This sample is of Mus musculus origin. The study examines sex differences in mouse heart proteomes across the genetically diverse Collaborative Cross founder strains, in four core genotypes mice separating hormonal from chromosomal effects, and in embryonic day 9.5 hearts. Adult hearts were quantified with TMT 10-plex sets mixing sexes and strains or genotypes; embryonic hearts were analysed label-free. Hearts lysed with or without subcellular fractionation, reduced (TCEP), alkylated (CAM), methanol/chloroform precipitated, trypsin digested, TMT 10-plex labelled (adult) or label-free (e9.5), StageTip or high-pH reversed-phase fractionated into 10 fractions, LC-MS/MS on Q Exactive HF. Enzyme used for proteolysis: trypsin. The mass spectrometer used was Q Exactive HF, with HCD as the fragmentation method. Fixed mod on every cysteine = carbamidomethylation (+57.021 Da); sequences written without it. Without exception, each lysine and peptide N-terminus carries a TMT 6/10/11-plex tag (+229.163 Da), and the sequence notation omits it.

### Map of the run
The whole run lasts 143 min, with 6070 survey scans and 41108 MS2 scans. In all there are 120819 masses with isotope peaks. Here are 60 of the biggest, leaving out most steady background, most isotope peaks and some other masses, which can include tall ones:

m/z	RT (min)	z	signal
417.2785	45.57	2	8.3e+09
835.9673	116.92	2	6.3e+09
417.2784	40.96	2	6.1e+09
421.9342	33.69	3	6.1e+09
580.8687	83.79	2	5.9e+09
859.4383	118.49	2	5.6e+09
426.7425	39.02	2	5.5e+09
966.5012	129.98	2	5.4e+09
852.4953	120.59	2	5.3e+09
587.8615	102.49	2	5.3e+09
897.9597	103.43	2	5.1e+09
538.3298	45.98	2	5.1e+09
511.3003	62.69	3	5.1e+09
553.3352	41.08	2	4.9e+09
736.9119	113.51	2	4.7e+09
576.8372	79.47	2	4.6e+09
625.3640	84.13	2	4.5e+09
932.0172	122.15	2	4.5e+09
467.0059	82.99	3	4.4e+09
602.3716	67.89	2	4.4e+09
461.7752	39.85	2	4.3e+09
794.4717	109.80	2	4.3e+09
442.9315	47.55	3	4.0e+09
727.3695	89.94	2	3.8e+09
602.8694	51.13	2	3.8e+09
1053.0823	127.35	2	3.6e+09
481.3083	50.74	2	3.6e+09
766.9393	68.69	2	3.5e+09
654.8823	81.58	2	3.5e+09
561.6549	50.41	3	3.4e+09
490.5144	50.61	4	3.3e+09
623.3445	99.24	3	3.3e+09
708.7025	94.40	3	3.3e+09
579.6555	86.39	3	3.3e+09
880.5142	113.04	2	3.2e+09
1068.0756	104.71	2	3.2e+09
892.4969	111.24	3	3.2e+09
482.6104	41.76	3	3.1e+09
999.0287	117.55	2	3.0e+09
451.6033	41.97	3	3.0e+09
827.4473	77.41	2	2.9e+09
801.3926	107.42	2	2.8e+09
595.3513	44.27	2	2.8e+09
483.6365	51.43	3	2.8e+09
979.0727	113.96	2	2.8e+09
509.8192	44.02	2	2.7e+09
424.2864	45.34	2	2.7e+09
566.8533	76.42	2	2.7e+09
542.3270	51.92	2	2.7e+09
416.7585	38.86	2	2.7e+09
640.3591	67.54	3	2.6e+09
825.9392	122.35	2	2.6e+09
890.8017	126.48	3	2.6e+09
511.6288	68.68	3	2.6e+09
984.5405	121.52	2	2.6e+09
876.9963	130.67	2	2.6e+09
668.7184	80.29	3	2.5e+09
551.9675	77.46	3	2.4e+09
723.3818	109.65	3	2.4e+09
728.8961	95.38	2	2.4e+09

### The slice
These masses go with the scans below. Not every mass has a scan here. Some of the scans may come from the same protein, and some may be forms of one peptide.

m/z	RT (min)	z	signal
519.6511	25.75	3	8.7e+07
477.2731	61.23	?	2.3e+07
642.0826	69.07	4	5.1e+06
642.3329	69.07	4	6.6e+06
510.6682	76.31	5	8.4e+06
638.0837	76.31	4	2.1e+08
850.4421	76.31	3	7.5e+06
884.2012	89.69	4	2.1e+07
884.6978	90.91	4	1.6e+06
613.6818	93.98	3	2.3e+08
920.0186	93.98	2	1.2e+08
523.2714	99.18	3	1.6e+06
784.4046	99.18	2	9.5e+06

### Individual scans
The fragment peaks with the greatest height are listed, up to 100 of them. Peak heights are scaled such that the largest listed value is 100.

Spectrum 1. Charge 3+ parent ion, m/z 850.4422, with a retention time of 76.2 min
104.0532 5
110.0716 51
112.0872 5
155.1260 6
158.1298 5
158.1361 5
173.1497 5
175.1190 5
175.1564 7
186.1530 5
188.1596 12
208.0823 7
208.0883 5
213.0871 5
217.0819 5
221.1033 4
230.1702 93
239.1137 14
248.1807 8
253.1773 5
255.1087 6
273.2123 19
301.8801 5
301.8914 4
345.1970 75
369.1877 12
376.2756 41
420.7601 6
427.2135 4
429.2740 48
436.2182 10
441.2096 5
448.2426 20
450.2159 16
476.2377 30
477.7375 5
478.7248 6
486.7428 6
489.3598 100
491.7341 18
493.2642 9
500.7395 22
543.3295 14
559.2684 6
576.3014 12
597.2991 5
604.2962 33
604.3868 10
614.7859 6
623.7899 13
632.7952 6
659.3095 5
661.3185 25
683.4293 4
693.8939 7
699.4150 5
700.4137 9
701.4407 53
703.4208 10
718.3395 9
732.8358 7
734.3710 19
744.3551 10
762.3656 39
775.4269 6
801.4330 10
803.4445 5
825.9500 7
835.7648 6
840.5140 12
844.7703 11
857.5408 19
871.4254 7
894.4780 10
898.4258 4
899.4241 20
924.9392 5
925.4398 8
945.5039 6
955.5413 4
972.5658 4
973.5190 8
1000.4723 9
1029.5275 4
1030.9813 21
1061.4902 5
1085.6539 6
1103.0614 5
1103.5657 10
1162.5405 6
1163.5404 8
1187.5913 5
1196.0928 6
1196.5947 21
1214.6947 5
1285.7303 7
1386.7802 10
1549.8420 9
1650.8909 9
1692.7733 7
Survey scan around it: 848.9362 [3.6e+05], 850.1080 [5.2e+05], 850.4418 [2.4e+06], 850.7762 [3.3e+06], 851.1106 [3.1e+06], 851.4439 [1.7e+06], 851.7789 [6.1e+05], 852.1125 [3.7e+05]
Top candidate: DMQGTHTYTAELDRPDIK (confident, 99%)
Protein: Nebulette (Nebl, B7ZCI2)
Assigned peaks: {"489.36": "y_2", "230.17": "cleaved tag", "345.20": "b_1", "701.44": "y_4", "110.07": "Imm-H", "429.27": "y_5++", "376.28": "y_1", "762.37": "b_5", "604.30": "b_3", "476.24": "b_2", "661.32": "b_4", "500.74": "b_7++", "1030.98": "b_16++", "899.42": "b_6", "448.24": "a_2", "857.54": "y_5", "734.37": "a_5", "491.73": "b_7-H2O++", "450.22": "b_6++", "239.11": "internal TH", "543.33": "y_7++", "623.79": "b_9-H2O++", "576.30": "a_3", "840.51": "y_5-NH3", "369.19": "internal DRP", "844.77": "parent-NH3+++", "1103.57": "y_17++ isotope", "1386.78": "y_10", "744.36": "b_5-H2O", "604.39": "y_3", "894.48": "y_13++", "1650.89": "y_12", "1000.47": "b_7", "1549.84": "y_11", "1163.54": "b_8", "973.52": "y_15++", "925.44": "b_14++ isotope", "1692.77": "b_13", "693.89": "y_10++", "1285.73": "y_9", "732.84": "b_11++", "825.95": "y_12++", "871.43": "a_6", "1085.65": "y_7", "775.43": "y_11++", "420.76": "y_5-NH3++", "632.80": "b_9++", "1103.06": "y_17++", "924.94": "b_14++", "441.21": "b_6-H2O++", "104.05": "Imm-M", "659.31": "b_10-H2O++", "213.09": "internal PD", "1214.69": "y_8", "112.09": "Imm-R-NH3", "955.54": "y_6-NH3", "683.43": "y_4-H2O", "972.57": "y_6", "221.10": "internal TH-H2O"}

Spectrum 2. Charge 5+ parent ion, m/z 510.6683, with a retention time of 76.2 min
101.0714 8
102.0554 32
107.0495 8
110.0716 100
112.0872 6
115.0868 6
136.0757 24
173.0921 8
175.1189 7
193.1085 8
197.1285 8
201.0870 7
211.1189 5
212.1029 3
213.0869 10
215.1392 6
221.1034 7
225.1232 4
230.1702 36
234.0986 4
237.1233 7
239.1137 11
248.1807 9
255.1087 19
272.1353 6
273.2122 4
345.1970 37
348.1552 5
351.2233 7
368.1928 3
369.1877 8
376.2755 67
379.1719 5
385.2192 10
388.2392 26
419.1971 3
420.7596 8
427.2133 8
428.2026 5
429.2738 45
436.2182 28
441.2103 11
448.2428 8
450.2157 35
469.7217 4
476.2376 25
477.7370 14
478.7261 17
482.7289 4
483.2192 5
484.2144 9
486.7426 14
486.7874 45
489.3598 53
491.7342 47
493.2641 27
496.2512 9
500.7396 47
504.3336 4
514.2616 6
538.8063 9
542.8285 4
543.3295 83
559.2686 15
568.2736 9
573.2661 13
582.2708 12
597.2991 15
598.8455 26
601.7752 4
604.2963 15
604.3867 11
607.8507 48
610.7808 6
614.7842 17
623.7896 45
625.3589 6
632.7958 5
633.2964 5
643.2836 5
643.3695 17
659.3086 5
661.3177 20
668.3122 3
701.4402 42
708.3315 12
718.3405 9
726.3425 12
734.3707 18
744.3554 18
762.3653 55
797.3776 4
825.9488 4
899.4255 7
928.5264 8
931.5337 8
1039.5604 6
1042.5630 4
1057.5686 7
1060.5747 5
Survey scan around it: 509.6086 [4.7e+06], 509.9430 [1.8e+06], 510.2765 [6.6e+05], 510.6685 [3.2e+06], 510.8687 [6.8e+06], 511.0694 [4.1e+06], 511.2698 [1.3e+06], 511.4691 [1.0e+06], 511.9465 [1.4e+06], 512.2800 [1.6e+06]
The same neutral mass as scan 1, at another charge and at about the same time. Recurring here: that scan's b_9++, y_1, y_2, y_3, y_4, y_5++, y_7++ and y_12++.
Top candidate: DMQGTHTYTAELDRPDIK (confident, 99%)
Protein: Nebulette (Nebl, B7ZCI2)
Assigned peaks: {"110.07": "Imm-H", "543.33": "y_7++", "376.28": "y_1", "762.37": "b_5", "489.36": "y_2", "607.85": "y_8++", "500.74": "b_7++", "491.73": "b_7-H2O++", "486.79": "y_6++", "429.27": "y_5++", "623.79": "b_9-H2O++", "701.44": "y_4", "345.20": "b_1", "230.17": "cleaved tag", "450.22": "b_6++", "102.06": "Imm-E", "598.85": "y_8-H2O++", "476.24": "b_2", "136.08": "Imm-Y", "661.32": "b_4", "744.36": "b_5-H2O", "734.37": "a_5", "643.37": "y_9++", "604.30": "b_3", "573.27": "b_8-H2O++", "582.27": "b_8++", "239.11": "internal TH", "441.21": "b_6-H2O++", "604.39": "y_3", "213.09": "internal PD", "385.22": "internal LDR", "484.21": "internal DRPD", "369.19": "internal DRP", "448.24": "a_2", "173.09": "internal TA", "420.76": "y_5-NH3++", "101.07": "Imm-Q", "221.10": "internal TH-H2O", "351.22": "y_4++", "899.43": "b_6", "201.09": "internal AE", "272.14": "internal DR", "112.09": "Imm-R-NH3", "514.26": "internal ELDR", "211.12": "internal TH-CO", "659.31": "b_10-H2O++", "633.30": "b_9++ isotope", "632.80": "b_9++", "825.95": "y_12++", "668.31": "b_10++"}

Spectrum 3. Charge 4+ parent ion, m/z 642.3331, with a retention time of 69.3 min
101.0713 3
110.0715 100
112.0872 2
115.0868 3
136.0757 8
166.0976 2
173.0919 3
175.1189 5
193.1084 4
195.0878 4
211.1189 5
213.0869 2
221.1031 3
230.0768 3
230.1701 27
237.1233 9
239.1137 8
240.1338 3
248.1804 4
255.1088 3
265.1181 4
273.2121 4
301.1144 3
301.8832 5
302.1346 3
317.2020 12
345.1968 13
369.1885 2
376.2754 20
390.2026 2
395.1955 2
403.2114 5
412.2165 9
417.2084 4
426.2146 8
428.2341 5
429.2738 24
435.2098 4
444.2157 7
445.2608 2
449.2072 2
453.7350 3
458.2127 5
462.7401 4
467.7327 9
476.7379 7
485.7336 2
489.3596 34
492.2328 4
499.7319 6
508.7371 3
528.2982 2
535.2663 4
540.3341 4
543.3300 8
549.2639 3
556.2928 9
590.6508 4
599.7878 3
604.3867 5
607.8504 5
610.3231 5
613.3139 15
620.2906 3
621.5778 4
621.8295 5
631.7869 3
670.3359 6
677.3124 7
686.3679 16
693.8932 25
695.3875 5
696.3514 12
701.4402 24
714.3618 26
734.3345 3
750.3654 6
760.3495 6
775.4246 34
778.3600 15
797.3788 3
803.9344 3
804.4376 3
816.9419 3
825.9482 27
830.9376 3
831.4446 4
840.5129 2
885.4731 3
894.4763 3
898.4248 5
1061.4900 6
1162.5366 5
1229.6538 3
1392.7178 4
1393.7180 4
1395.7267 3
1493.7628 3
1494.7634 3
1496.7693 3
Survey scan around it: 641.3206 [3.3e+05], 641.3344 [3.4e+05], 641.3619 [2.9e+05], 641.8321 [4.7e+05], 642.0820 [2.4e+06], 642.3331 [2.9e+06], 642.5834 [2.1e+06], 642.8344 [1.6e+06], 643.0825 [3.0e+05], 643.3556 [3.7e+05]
Top candidate: DM[Oxidation]QGTHTYTAELDRPDIK at M+1 (confident, 99%)
Protein: Nebulette (Nebl, B7ZCI2)
Assigned peaks: {"110.07": "Imm-H", "489.36": "y_2", "775.42": "y_11++", "825.95": "y_12++", "230.17": "cleaved tag", "714.36": "b_5-CH4SO", "693.89": "y_10++", "701.44": "y_4", "429.27": "y_5++", "376.28": "y_1", "613.31": "b_4-CH4SO", "778.36": "b_5", "345.20": "b_1", "317.20": "a_1", "556.29": "b_3-CH4SO", "237.12": "internal TY-CO", "136.08": "Imm-Y", "239.11": "internal TH", "543.33": "y_7++", "677.31": "b_4", "750.37": "a_5", "499.73": "b_7-H2O++", "760.35": "b_5-H2O", "607.85": "y_8++", "604.39": "y_3", "211.12": "internal TH-CO", "428.23": "b_2-CH4SO", "458.21": "b_6++", "492.23": "b_2", "265.12": "internal TY", "508.74": "b_7++", "101.07": "Imm-Q", "885.47": "y_13-H2O++", "816.94": "y_12-H2O++", "221.10": "internal TH-H2O", "620.29": "b_3", "797.38": "b_12++", "302.13": "internal TAE", "894.48": "y_13++", "173.09": "internal TA", "631.79": "b_9-H2O++", "213.09": "internal PD", "112.09": "Imm-R-NH3", "449.21": "b_6-H2O++", "840.51": "y_5-NH3", "369.19": "internal DRP"}

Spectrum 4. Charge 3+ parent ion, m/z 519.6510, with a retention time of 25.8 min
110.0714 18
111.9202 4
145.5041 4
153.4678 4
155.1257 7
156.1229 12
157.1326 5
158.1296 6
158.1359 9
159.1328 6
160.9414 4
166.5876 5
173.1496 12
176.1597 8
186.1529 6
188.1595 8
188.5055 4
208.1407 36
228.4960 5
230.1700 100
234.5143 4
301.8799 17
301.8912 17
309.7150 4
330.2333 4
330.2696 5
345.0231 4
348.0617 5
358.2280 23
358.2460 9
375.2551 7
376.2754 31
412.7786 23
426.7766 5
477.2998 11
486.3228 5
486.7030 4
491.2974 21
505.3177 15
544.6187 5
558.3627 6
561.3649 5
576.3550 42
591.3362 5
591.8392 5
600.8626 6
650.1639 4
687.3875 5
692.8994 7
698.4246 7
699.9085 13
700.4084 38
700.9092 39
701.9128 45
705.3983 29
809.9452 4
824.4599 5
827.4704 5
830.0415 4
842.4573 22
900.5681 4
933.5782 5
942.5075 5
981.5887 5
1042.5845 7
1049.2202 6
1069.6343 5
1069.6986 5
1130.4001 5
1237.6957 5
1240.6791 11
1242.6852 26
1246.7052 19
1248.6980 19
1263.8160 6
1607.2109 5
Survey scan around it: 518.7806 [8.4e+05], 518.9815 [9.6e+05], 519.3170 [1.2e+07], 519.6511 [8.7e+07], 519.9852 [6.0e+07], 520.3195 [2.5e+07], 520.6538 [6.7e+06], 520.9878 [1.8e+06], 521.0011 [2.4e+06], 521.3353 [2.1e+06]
Top candidate: QKHEAEK (confident, 99%)
Protein: Nebulette (Nebl, B7ZCI2)
Assigned peaks: {"230.17": "cleaved tag", "576.36": "y_3", "376.28": "y_1", "705.40": "y_4", "358.23": "b_1", "842.46": "y_5", "491.30": "b_4++", "110.07": "Imm-H", "505.32": "y_2", "358.25": "b_2++", "591.84": "b_6++ isotope", "591.34": "b_6++", "426.78": "b_3++", "981.59": "b_4", "687.39": "y_4-H2O", "330.23": "a_1"}

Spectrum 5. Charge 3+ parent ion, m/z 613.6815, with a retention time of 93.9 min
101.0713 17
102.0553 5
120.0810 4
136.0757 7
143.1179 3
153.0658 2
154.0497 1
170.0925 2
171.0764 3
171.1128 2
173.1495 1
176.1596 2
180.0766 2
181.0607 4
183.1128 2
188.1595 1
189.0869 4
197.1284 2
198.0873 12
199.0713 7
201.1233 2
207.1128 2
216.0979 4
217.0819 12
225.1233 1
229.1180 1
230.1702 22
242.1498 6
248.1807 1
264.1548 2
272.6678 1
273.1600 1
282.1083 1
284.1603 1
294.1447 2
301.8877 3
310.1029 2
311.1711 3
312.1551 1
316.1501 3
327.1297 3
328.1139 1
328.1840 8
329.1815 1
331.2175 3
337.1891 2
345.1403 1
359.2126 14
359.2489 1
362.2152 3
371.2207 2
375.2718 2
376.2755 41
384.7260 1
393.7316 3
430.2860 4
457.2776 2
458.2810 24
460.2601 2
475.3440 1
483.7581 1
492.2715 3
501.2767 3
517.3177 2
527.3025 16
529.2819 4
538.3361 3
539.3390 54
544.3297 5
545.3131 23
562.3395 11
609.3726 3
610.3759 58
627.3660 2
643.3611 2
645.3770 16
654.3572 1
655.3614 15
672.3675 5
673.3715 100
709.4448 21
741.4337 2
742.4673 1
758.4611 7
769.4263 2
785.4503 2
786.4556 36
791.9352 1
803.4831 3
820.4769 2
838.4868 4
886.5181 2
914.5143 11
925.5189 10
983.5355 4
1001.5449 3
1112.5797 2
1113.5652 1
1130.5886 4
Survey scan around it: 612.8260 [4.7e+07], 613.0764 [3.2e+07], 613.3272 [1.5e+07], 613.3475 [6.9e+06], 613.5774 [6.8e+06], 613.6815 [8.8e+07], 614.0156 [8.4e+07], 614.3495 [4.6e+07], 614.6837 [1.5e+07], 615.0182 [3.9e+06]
Top candidate: EVSQLQSEVAYK (confident, 99%)
Protein: Nebulette (Nebl, B7ZCI2)
Assigned peaks: {"673.37": "b_4", "610.38": "y_3", "539.34": "y_2", "376.28": "y_1", "786.46": "b_5", "458.28": "b_2", "545.31": "b_3", "230.17": "cleaved tag", "709.44": "y_4", "101.07": "Imm-Q", "645.38": "a_4", "655.36": "b_4-H2O", "359.21": "b_1", "198.09": "internal SQ-H2O", "217.08": "internal SE", "914.51": "b_6", "925.52": "y_6", "199.07": "internal SE-H2O", "758.46": "a_5", "136.08": "Imm-Y", "242.15": "internal QL", "102.06": "Imm-E", "216.10": "internal SQ", "838.49": "y_5", "983.54": "b_7-H2O", "189.09": "internal SE-CO", "1130.59": "b_8", "430.29": "a_2", "331.22": "a_1", "316.15": "internal SEV", "311.17": "internal SQL-H2O", "327.13": "internal QSE-H2O", "1001.54": "b_7", "143.12": "internal VA-CO", "201.12": "internal EV-CO", "886.52": "a_6", "517.32": "a_3", "1112.58": "b_8-H2O", "820.48": "y_5-H2O", "171.11": "internal VA", "769.43": "b_5-NH3", "1113.57": "b_8-NH3", "229.12": "internal EV", "345.14": "internal QSE", "329.18": "internal SQL", "359.25": "y_1-NH3"}

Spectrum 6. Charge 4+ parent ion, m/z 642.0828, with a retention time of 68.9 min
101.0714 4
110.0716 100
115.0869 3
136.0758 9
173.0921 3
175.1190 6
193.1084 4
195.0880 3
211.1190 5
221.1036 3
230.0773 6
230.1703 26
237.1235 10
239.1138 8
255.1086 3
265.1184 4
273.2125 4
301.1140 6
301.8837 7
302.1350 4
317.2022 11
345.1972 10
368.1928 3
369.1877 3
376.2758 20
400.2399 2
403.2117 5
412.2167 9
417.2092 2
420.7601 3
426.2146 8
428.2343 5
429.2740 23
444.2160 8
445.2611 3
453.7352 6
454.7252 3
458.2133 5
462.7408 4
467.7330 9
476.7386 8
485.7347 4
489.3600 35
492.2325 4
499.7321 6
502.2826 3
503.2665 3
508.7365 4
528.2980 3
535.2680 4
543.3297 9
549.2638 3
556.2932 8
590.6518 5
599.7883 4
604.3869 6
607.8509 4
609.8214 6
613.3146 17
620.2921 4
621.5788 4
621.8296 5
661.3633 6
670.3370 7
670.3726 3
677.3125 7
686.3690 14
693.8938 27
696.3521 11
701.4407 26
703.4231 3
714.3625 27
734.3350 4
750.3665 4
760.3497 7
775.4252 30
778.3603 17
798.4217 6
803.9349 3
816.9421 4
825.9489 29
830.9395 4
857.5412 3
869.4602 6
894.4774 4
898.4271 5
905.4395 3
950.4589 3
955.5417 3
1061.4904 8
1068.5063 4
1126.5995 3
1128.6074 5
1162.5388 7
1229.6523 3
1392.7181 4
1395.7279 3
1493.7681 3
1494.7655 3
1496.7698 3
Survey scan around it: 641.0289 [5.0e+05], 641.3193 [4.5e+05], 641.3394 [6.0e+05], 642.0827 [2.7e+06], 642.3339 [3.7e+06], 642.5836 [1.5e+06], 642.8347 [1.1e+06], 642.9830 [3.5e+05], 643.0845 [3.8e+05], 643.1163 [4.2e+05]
Against scan 2, this peptide measures about 16.00 Da heavier. The peaks in common include that scan's y_1, y_2, y_3, y_4, y_5++, y_7++, y_8++ and y_12++. Moved by the same mass, divided by the ion's charge: scan 2's b_2 to 492.23, b_3 to 620.29, b_4 to 677.31, b_5 to 778.36, b_6++ to 458.21.
Top candidate: DM[Oxidation]QGTHTYTAELDRPDIK (confident, 99%)
Protein: Nebulette (Nebl, B7ZCI2)
Assigned peaks: {"110.07": "Imm-H", "489.36": "y_2", "775.43": "y_11++", "825.95": "y_12++", "714.36": "b_5-CH4SO", "693.89": "y_10++", "701.44": "y_4", "230.17": "cleaved tag", "429.27": "y_5++", "376.28": "y_1", "778.36": "b_5", "613.31": "b_4-CH4SO", "317.20": "a_1", "345.20": "b_1", "237.12": "internal TY-CO", "136.08": "Imm-Y", "543.33": "y_7++", "556.29": "b_3-CH4SO", "239.11": "internal TH", "677.31": "b_4", "760.35": "b_5-H2O", "499.73": "b_7-H2O++", "604.39": "y_3", "428.23": "b_2-CH4SO", "458.21": "b_6++", "211.12": "internal TH-CO", "750.37": "a_5", "492.23": "b_2", "508.74": "b_7++", "816.94": "y_12-H2O++", "894.48": "y_13++", "607.85": "y_8++", "620.29": "b_3", "302.14": "internal TAE", "265.12": "internal TY", "101.07": "Imm-Q", "221.10": "internal TH-H2O", "173.09": "internal TA", "369.19": "internal DRP", "955.54": "y_6-NH3", "420.76": "y_5-NH3++", "857.54": "y_5"}

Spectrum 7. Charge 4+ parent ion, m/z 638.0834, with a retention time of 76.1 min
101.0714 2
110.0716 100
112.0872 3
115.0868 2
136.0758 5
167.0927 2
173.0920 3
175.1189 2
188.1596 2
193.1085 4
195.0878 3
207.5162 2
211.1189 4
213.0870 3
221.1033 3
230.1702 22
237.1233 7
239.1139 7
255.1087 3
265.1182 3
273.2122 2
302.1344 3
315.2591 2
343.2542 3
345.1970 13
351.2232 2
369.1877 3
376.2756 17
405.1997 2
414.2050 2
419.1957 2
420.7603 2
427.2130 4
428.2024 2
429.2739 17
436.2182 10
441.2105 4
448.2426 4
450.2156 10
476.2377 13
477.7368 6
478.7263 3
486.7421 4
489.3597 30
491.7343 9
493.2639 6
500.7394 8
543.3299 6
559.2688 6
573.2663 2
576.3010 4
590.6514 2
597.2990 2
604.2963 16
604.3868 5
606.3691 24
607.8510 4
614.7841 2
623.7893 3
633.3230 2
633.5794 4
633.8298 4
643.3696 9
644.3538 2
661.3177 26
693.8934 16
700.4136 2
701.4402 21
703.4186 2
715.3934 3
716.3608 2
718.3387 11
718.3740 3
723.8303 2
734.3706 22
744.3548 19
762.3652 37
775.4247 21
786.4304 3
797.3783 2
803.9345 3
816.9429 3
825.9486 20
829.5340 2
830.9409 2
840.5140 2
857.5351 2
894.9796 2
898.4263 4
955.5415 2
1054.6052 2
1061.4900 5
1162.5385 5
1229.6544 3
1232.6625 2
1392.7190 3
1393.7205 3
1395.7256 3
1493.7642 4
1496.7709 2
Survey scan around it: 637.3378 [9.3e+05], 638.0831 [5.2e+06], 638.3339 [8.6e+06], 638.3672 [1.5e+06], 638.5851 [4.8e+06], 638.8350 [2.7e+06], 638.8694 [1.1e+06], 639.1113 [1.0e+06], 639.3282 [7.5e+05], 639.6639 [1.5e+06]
Same neutral mass as scan 1, at another charge and at about the same time. Shared peaks include that scan's y_3, y_4, y_5, y_5++, y_7++, y_10++, y_11++ and y_12++.
Top candidate: DMQGTHTYTAELDRPDIK (confident, 99%)
Protein: Nebulette (Nebl, B7ZCI2)
Assigned peaks: {"110.07": "Imm-H", "762.37": "b_5", "489.36": "y_2", "661.32": "b_4", "230.17": "cleaved tag", "734.37": "a_5", "775.42": "y_11++", "701.44": "y_4", "825.95": "y_12++", "744.35": "b_5-H2O", "429.27": "y_5++", "376.28": "y_1", "693.89": "y_10++", "604.30": "b_3", "476.24": "b_2", "345.20": "b_1", "450.22": "b_6++", "491.73": "b_7-H2O++", "643.37": "y_9++", "500.74": "b_7++", "237.12": "internal TY-CO", "239.11": "internal TH", "543.33": "y_7++", "136.08": "Imm-Y", "604.39": "y_3", "633.83": "parent-NH3++++", "441.21": "b_6-H2O++", "576.30": "a_3", "448.24": "a_2", "633.58": "parent-H2O++++", "211.12": "internal TH-CO", "607.85": "y_8++", "369.19": "internal DRP", "265.12": "internal TY", "173.09": "internal TA", "623.79": "b_9-H2O++", "112.09": "Imm-R-NH3", "213.09": "internal PD", "221.10": "internal TH-H2O", "816.94": "y_12-H2O++", "302.13": "internal TAE", "420.76": "y_5-NH3++", "840.51": "y_5-NH3", "857.54": "y_5", "633.32": "a_4", "723.83": "b_11-H2O++", "351.22": "y_4++", "955.54": "y_6-NH3", "573.27": "b_8-H2O++", "101.07": "Imm-Q"}

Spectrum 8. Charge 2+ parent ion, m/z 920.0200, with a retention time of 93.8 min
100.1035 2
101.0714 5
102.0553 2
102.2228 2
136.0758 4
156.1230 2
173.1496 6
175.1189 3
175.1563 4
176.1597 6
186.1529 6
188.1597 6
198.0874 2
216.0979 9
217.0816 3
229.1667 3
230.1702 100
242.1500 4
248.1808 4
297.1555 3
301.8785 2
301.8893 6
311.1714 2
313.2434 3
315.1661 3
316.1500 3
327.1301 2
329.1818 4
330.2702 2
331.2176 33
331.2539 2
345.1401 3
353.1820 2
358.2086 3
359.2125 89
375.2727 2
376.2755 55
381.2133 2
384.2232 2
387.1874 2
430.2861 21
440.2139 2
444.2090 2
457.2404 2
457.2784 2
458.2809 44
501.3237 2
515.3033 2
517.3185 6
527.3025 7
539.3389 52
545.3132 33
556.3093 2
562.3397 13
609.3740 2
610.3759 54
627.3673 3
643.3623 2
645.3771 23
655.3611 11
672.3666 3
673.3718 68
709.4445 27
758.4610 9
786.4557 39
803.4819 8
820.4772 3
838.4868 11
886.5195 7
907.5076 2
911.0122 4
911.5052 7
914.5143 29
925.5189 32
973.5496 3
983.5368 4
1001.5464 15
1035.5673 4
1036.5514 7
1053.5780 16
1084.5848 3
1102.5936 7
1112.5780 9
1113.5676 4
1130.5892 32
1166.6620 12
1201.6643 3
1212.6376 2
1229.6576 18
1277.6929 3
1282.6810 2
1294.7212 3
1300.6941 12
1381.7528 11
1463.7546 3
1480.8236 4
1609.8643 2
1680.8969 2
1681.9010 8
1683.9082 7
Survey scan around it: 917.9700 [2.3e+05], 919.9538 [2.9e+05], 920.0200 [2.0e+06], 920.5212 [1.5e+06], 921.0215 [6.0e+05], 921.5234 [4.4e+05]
Same neutral mass as scan 5, at another charge and at about the same time. The peaks in common include scan 5's b_7, b_8, y_1, y_2, y_3, y_4, y_5 and y_6.
Top candidate: EVSQLQSEVAYK (confident, 99%)
Protein: Nebulette (Nebl, B7ZCI2)
Assigned peaks: {"230.17": "cleaved tag", "359.21": "b_1", "673.37": "b_4", "376.28": "y_1", "610.38": "y_3", "539.34": "y_2", "458.28": "b_2", "786.46": "b_5", "545.31": "b_3", "331.22": "a_1", "1130.59": "b_8", "925.52": "y_6", "914.51": "b_6", "709.44": "y_4", "645.38": "a_4", "430.29": "a_2", "1229.66": "b_9", "1053.58": "y_7", "1001.55": "b_7", "1300.69": "b_10", "1166.66": "y_8", "655.36": "b_4-H2O", "838.49": "y_5", "1381.75": "y_10", "758.46": "a_5", "216.10": "internal SQ", "1112.58": "b_8-H2O", "911.51": "parent-NH3++", "1036.55": "y_7-NH3", "886.52": "a_6", "1102.59": "a_8", "517.32": "a_3", "101.07": "Imm-Q", "911.01": "parent-H2O++", "1113.57": "b_8-NH3", "983.54": "b_7-H2O", "329.18": "internal SQL", "1035.57": "y_7-H2O", "136.08": "Imm-Y", "242.15": "internal QL", "1480.82": "y_11", "820.48": "y_5-H2O", "1294.72": "y_9", "1463.75": "b_11", "315.17": "internal VSQ", "973.55": "a_7", "316.15": "internal SEV", "1201.66": "a_9", "345.14": "internal QSE", "1277.69": "y_9-NH3", "297.16": "internal VSQ-H2O", "217.08": "internal SE", "387.19": "internal SEVA", "198.09": "internal SQ-H2O", "457.24": "internal SQLQ", "327.13": "internal QSE-H2O", "444.21": "internal QSEV", "1282.68": "b_10-H2O", "1212.64": "b_9-NH3", "311.17": "internal SQL-H2O", "102.06": "Imm-E", "907.51": "y_6-H2O"}

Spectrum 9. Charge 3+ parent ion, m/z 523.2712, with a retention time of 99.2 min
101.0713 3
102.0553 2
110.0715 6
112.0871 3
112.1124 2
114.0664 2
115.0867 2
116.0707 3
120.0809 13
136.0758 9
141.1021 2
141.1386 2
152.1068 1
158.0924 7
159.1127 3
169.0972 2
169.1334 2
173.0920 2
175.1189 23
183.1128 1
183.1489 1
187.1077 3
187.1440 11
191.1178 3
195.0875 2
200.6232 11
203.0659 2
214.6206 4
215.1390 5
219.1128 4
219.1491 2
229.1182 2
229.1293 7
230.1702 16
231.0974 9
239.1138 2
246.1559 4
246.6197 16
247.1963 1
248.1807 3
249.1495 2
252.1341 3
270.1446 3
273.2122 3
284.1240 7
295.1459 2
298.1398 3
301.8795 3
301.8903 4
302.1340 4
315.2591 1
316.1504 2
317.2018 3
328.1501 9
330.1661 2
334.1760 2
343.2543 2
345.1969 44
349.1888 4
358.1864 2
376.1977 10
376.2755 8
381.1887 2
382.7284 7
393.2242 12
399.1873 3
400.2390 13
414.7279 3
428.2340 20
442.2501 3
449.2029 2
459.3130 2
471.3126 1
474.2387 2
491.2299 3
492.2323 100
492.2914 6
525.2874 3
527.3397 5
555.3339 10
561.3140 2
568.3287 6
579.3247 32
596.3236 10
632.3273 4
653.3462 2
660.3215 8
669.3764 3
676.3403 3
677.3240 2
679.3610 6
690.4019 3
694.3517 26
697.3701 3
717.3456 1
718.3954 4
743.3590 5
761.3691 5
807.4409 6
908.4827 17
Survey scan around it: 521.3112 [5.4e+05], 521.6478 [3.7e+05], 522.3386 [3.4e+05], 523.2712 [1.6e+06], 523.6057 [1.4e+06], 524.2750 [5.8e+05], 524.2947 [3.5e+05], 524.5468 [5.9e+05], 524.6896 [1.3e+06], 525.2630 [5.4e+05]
Top candidate: DM[Oxidation]PATIDSVFAR (confident, 99%)
Protein: Nebulette (Nebl, B7ZCI2)
Assigned peaks: {"492.23": "b_2", "345.20": "b_1", "579.32": "y_5", "694.35": "y_6", "175.12": "y_1", "428.23": "b_2-CH4SO", "908.48": "y_8", "230.17": "cleaved tag", "120.08": "Imm-F", "393.22": "y_3", "187.14": "internal TI-CO", "596.32": "b_4-CH4SO", "376.20": "y_3-NH3", "660.32": "b_4", "229.13": "y_2-NH3", "158.09": "y_1-NH3", "284.12": "internal DSV-H2O", "807.44": "y_7", "492.29": "y_4", "215.14": "internal TI", "743.36": "b_5-H2O", "761.37": "b_5", "219.11": "internal FA", "246.16": "y_2", "632.33": "a_4", "302.13": "internal DSV", "191.12": "internal FA-CO", "676.34": "y_6-H2O", "298.14": "internal IDS-H2O", "187.11": "internal SV", "252.13": "internal PAT-H2O", "159.11": "internal SV-CO", "525.29": "b_3-CH4SO", "112.09": "Imm-R-NH3", "697.37": "b_5-CH4SO", "317.20": "a_1", "270.14": "internal PAT", "229.12": "internal ID", "330.17": "internal TID", "334.18": "internal SVF", "141.10": "internal PA-CO", "561.31": "y_5-H2O", "203.07": "internal DS", "316.15": "internal IDS", "677.32": "y_6-NH3", "449.20": "internal DSVF", "173.09": "internal AT", "169.10": "internal PA"}

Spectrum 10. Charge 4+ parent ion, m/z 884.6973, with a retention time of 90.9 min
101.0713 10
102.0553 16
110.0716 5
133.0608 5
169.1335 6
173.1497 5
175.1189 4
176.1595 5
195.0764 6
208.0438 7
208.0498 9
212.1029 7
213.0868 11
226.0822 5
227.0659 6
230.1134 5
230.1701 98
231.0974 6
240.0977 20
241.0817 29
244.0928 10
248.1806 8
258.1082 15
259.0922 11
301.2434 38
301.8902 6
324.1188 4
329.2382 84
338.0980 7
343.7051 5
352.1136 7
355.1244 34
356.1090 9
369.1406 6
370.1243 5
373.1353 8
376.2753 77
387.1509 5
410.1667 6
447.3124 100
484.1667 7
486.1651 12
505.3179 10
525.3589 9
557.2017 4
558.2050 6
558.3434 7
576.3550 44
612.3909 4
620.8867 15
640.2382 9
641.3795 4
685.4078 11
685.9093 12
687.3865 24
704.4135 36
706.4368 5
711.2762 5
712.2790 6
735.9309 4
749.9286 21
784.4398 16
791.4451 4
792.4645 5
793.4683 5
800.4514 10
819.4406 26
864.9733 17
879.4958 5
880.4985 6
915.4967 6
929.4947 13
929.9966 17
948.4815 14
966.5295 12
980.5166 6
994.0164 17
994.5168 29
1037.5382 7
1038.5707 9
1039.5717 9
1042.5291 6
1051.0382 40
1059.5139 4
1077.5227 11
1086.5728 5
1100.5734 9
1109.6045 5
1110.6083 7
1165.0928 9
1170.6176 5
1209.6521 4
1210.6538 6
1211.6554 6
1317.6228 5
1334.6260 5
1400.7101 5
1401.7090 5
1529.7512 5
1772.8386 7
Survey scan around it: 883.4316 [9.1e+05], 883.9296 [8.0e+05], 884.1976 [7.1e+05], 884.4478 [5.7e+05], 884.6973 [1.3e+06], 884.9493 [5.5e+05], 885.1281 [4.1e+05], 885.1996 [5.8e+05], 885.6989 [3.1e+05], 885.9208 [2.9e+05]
Top candidate: VPVSGDVKEETEEENVEQEEN[Deamidated]QEAK at M+2 (fairly confident, 90%)
Protein: Nebulette (Nebl, B7ZCI2)
Assigned peaks: {"447.31": "y_2", "230.17": "cleaved tag", "329.24": "b_1", "376.28": "y_1", "576.36": "y_3", "1051.04": "b_15++", "301.24": "a_1", "704.41": "y_4", "355.12": "internal EEN-H2O", "994.52": "b_14++ isotope", "241.08": "internal EE-H2O", "819.44": "y_5", "687.39": "y_4-NH3", "749.93": "b_10++", "240.10": "internal EQ-H2O", "930.00": "b_13++ isotope", "864.97": "b_12++", "994.02": "b_14++", "102.06": "Imm-E", "784.44": "b_6", "258.11": "internal EQ", "620.89": "b_8++", "948.48": "y_6", "929.49": "b_13++", "685.91": "b_9++ isotope", "213.09": "internal ET-H2O", "685.41": "b_9++", "259.09": "internal EE", "1077.52": "y_7", "800.45": "b_11++", "244.09": "internal EN", "101.07": "Imm-Q", "525.36": "b_3", "1100.57": "b_16++", "1165.09": "b_17++", "373.14": "internal EEN", "558.34": "y_3-H2O", "231.10": "internal ET", "369.14": "internal EQE-H2O", "1042.53": "b_15-NH3++", "226.08": "internal EN-H2O", "387.15": "internal EQE", "343.71": "y_4-H2O++", "1334.63": "y_9", "230.11": "internal EQ-CO", "612.39": "b_4", "1059.51": "y_7-H2O", "791.45": "b_11-H2O++"}

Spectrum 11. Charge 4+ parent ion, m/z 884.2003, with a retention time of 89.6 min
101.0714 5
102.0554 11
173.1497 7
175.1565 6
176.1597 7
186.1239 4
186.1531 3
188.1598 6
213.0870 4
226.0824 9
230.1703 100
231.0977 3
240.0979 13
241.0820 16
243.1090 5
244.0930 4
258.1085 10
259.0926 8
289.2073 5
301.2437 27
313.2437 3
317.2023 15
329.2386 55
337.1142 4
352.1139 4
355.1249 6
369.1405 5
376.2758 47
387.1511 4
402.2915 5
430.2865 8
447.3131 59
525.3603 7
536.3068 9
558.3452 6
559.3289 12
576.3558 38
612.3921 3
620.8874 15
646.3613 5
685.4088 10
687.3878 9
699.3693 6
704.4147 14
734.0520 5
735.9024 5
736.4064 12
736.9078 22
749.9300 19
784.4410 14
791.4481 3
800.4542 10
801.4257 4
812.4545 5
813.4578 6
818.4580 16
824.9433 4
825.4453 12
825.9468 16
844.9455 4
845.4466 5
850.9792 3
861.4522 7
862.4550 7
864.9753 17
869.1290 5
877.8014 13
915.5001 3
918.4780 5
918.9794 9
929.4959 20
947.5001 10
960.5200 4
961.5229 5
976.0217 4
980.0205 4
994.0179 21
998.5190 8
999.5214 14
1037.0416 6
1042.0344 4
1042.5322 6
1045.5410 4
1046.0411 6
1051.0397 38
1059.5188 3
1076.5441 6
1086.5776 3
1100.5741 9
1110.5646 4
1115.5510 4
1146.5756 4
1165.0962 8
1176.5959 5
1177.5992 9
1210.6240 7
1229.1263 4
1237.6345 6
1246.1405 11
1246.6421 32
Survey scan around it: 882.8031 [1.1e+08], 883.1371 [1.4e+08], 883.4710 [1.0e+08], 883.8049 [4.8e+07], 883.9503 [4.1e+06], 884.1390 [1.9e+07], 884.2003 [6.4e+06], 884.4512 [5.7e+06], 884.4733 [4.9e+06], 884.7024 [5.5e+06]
Top candidate: VPVSGDVKEETEEENVEQEENQEAK at M+1 (confident, 99%)
Protein: Nebulette (Nebl, B7ZCI2)
Assigned peaks: {"230.17": "cleaved tag", "447.31": "y_2", "329.24": "b_1", "376.28": "y_1", "1051.04": "b_15++", "576.36": "y_3", "301.24": "a_1", "994.02": "b_14++", "929.50": "b_13++", "749.93": "b_10++", "864.98": "b_12++", "241.08": "internal EE-H2O", "818.46": "y_5", "620.89": "b_8++", "704.41": "y_4", "784.44": "b_6", "240.10": "internal EQ-H2O", "559.33": "y_3-NH3", "102.06": "Imm-E", "800.45": "b_11++", "685.41": "b_9++", "258.11": "internal EQ", "947.50": "y_6", "226.08": "internal EN-H2O", "687.39": "y_4-NH3", "1100.57": "b_16++", "430.29": "y_2-NH3", "1165.10": "b_17++", "259.09": "internal EE", "525.36": "b_3", "558.35": "y_3-H2O", "1076.54": "y_7", "1042.53": "b_15-NH3++", "369.14": "internal EQE-H2O", "101.07": "Imm-Q", "243.11": "internal NQ", "801.43": "y_5-NH3", "213.09": "internal ET-H2O", "244.09": "internal EN", "387.15": "internal EQE", "1042.03": "b_15-H2O++", "1229.13": "b_18++", "791.45": "b_11-H2O++", "1059.52": "y_7-NH3", "231.10": "internal ET", "612.39": "b_4"}

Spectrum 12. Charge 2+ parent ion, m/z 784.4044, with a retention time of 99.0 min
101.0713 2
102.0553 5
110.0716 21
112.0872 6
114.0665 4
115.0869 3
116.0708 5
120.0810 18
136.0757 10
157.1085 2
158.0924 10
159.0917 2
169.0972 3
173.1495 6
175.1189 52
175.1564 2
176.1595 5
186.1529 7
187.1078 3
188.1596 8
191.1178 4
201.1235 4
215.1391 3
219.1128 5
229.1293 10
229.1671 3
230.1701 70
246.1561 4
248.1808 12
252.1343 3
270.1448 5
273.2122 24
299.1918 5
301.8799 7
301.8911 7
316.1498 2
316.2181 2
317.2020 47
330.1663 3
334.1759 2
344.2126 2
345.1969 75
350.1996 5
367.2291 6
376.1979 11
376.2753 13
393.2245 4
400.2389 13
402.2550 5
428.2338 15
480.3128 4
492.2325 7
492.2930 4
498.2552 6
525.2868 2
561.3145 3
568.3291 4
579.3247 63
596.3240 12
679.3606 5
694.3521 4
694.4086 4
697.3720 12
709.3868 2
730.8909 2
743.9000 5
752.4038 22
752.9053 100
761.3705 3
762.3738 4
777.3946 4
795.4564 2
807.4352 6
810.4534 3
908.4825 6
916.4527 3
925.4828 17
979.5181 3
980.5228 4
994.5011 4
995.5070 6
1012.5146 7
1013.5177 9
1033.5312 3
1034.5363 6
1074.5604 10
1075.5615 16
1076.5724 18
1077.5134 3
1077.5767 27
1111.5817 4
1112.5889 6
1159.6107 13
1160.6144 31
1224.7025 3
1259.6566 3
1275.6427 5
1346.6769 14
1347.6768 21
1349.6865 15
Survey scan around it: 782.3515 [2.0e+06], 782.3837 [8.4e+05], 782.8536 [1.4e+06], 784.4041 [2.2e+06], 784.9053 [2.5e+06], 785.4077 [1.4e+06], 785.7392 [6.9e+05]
Same neutral mass as scan 9, at another charge and at about the same time. Recurring here: scan 9's y_1, y_2, y_3, y_4, y_5, y_6, y_7 and y_8.
Top candidate: DM[Oxidation]PATIDSVFAR (confident, 99%)
Protein: Nebulette (Nebl, B7ZCI2)
Assigned peaks: {"345.20": "b_1", "230.17": "cleaved tag", "579.32": "y_5", "175.12": "y_1", "317.20": "a_1", "752.40": "parent-CH4SO++", "1076.57": "y_10", "120.08": "Imm-F", "925.48": "b_7-CH4SO", "428.23": "b_2-CH4SO", "1159.61": "y_11-CH4SO", "697.37": "b_5-CH4SO", "596.32": "b_4-CH4SO", "376.20": "y_3-NH3", "158.09": "y_1-NH3", "229.13": "y_2-NH3", "1013.52": "b_8-CH4SO isotope", "1012.51": "b_8-CH4SO", "492.23": "b_2", "807.44": "y_7", "112.09": "Imm-R-NH3", "908.48": "y_8", "498.26": "internal PATID", "270.14": "internal PAT", "246.16": "y_2", "694.35": "y_6", "492.29": "y_4", "393.22": "y_3", "1111.58": "b_9-CH4SO", "761.37": "b_5", "330.17": "internal TID", "561.31": "y_5-H2O", "810.45": "b_6-CH4SO", "252.13": "internal PAT-H2O", "979.52": "y_9", "334.18": "internal SVF", "157.11": "y_1-H2O", "316.15": "internal IDS", "525.29": "b_3-CH4SO"}

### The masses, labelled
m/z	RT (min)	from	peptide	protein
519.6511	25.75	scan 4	QKHEAEK	Nebl
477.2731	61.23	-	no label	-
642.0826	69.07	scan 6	DM[Oxidation]QGTHTYTAELDRPDIK	Nebl
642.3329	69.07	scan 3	DM[Oxidation]QGTHTYTAELDRPDIK at M+1	Nebl
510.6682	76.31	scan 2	DMQGTHTYTAELDRPDIK	Nebl
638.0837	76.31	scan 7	DMQGTHTYTAELDRPDIK	Nebl
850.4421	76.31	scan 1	DMQGTHTYTAELDRPDIK	Nebl
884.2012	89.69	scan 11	VPVSGDVKEETEEENVEQEENQEAK at M+1	Nebl
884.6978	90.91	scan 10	VPVSGDVKEETEEENVEQEEN[Deamidated]QEAK at M+2	Nebl
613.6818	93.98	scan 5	EVSQLQSEVAYK	Nebl
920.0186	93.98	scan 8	EVSQLQSEVAYK	Nebl
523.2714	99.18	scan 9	DM[Oxidation]PATIDSVFAR	Nebl
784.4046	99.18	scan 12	DM[Oxidation]PATIDSVFAR	Nebl

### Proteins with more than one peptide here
- Scans 1, 2, 3, 4, 5, 6, 7, 8, 9, 10, 11 and 12: 5 peptides of Nebulette (Nebl, B7ZCI2). These scans cover residues 3-27, 104-134 and 166-183 of its 1014 residues.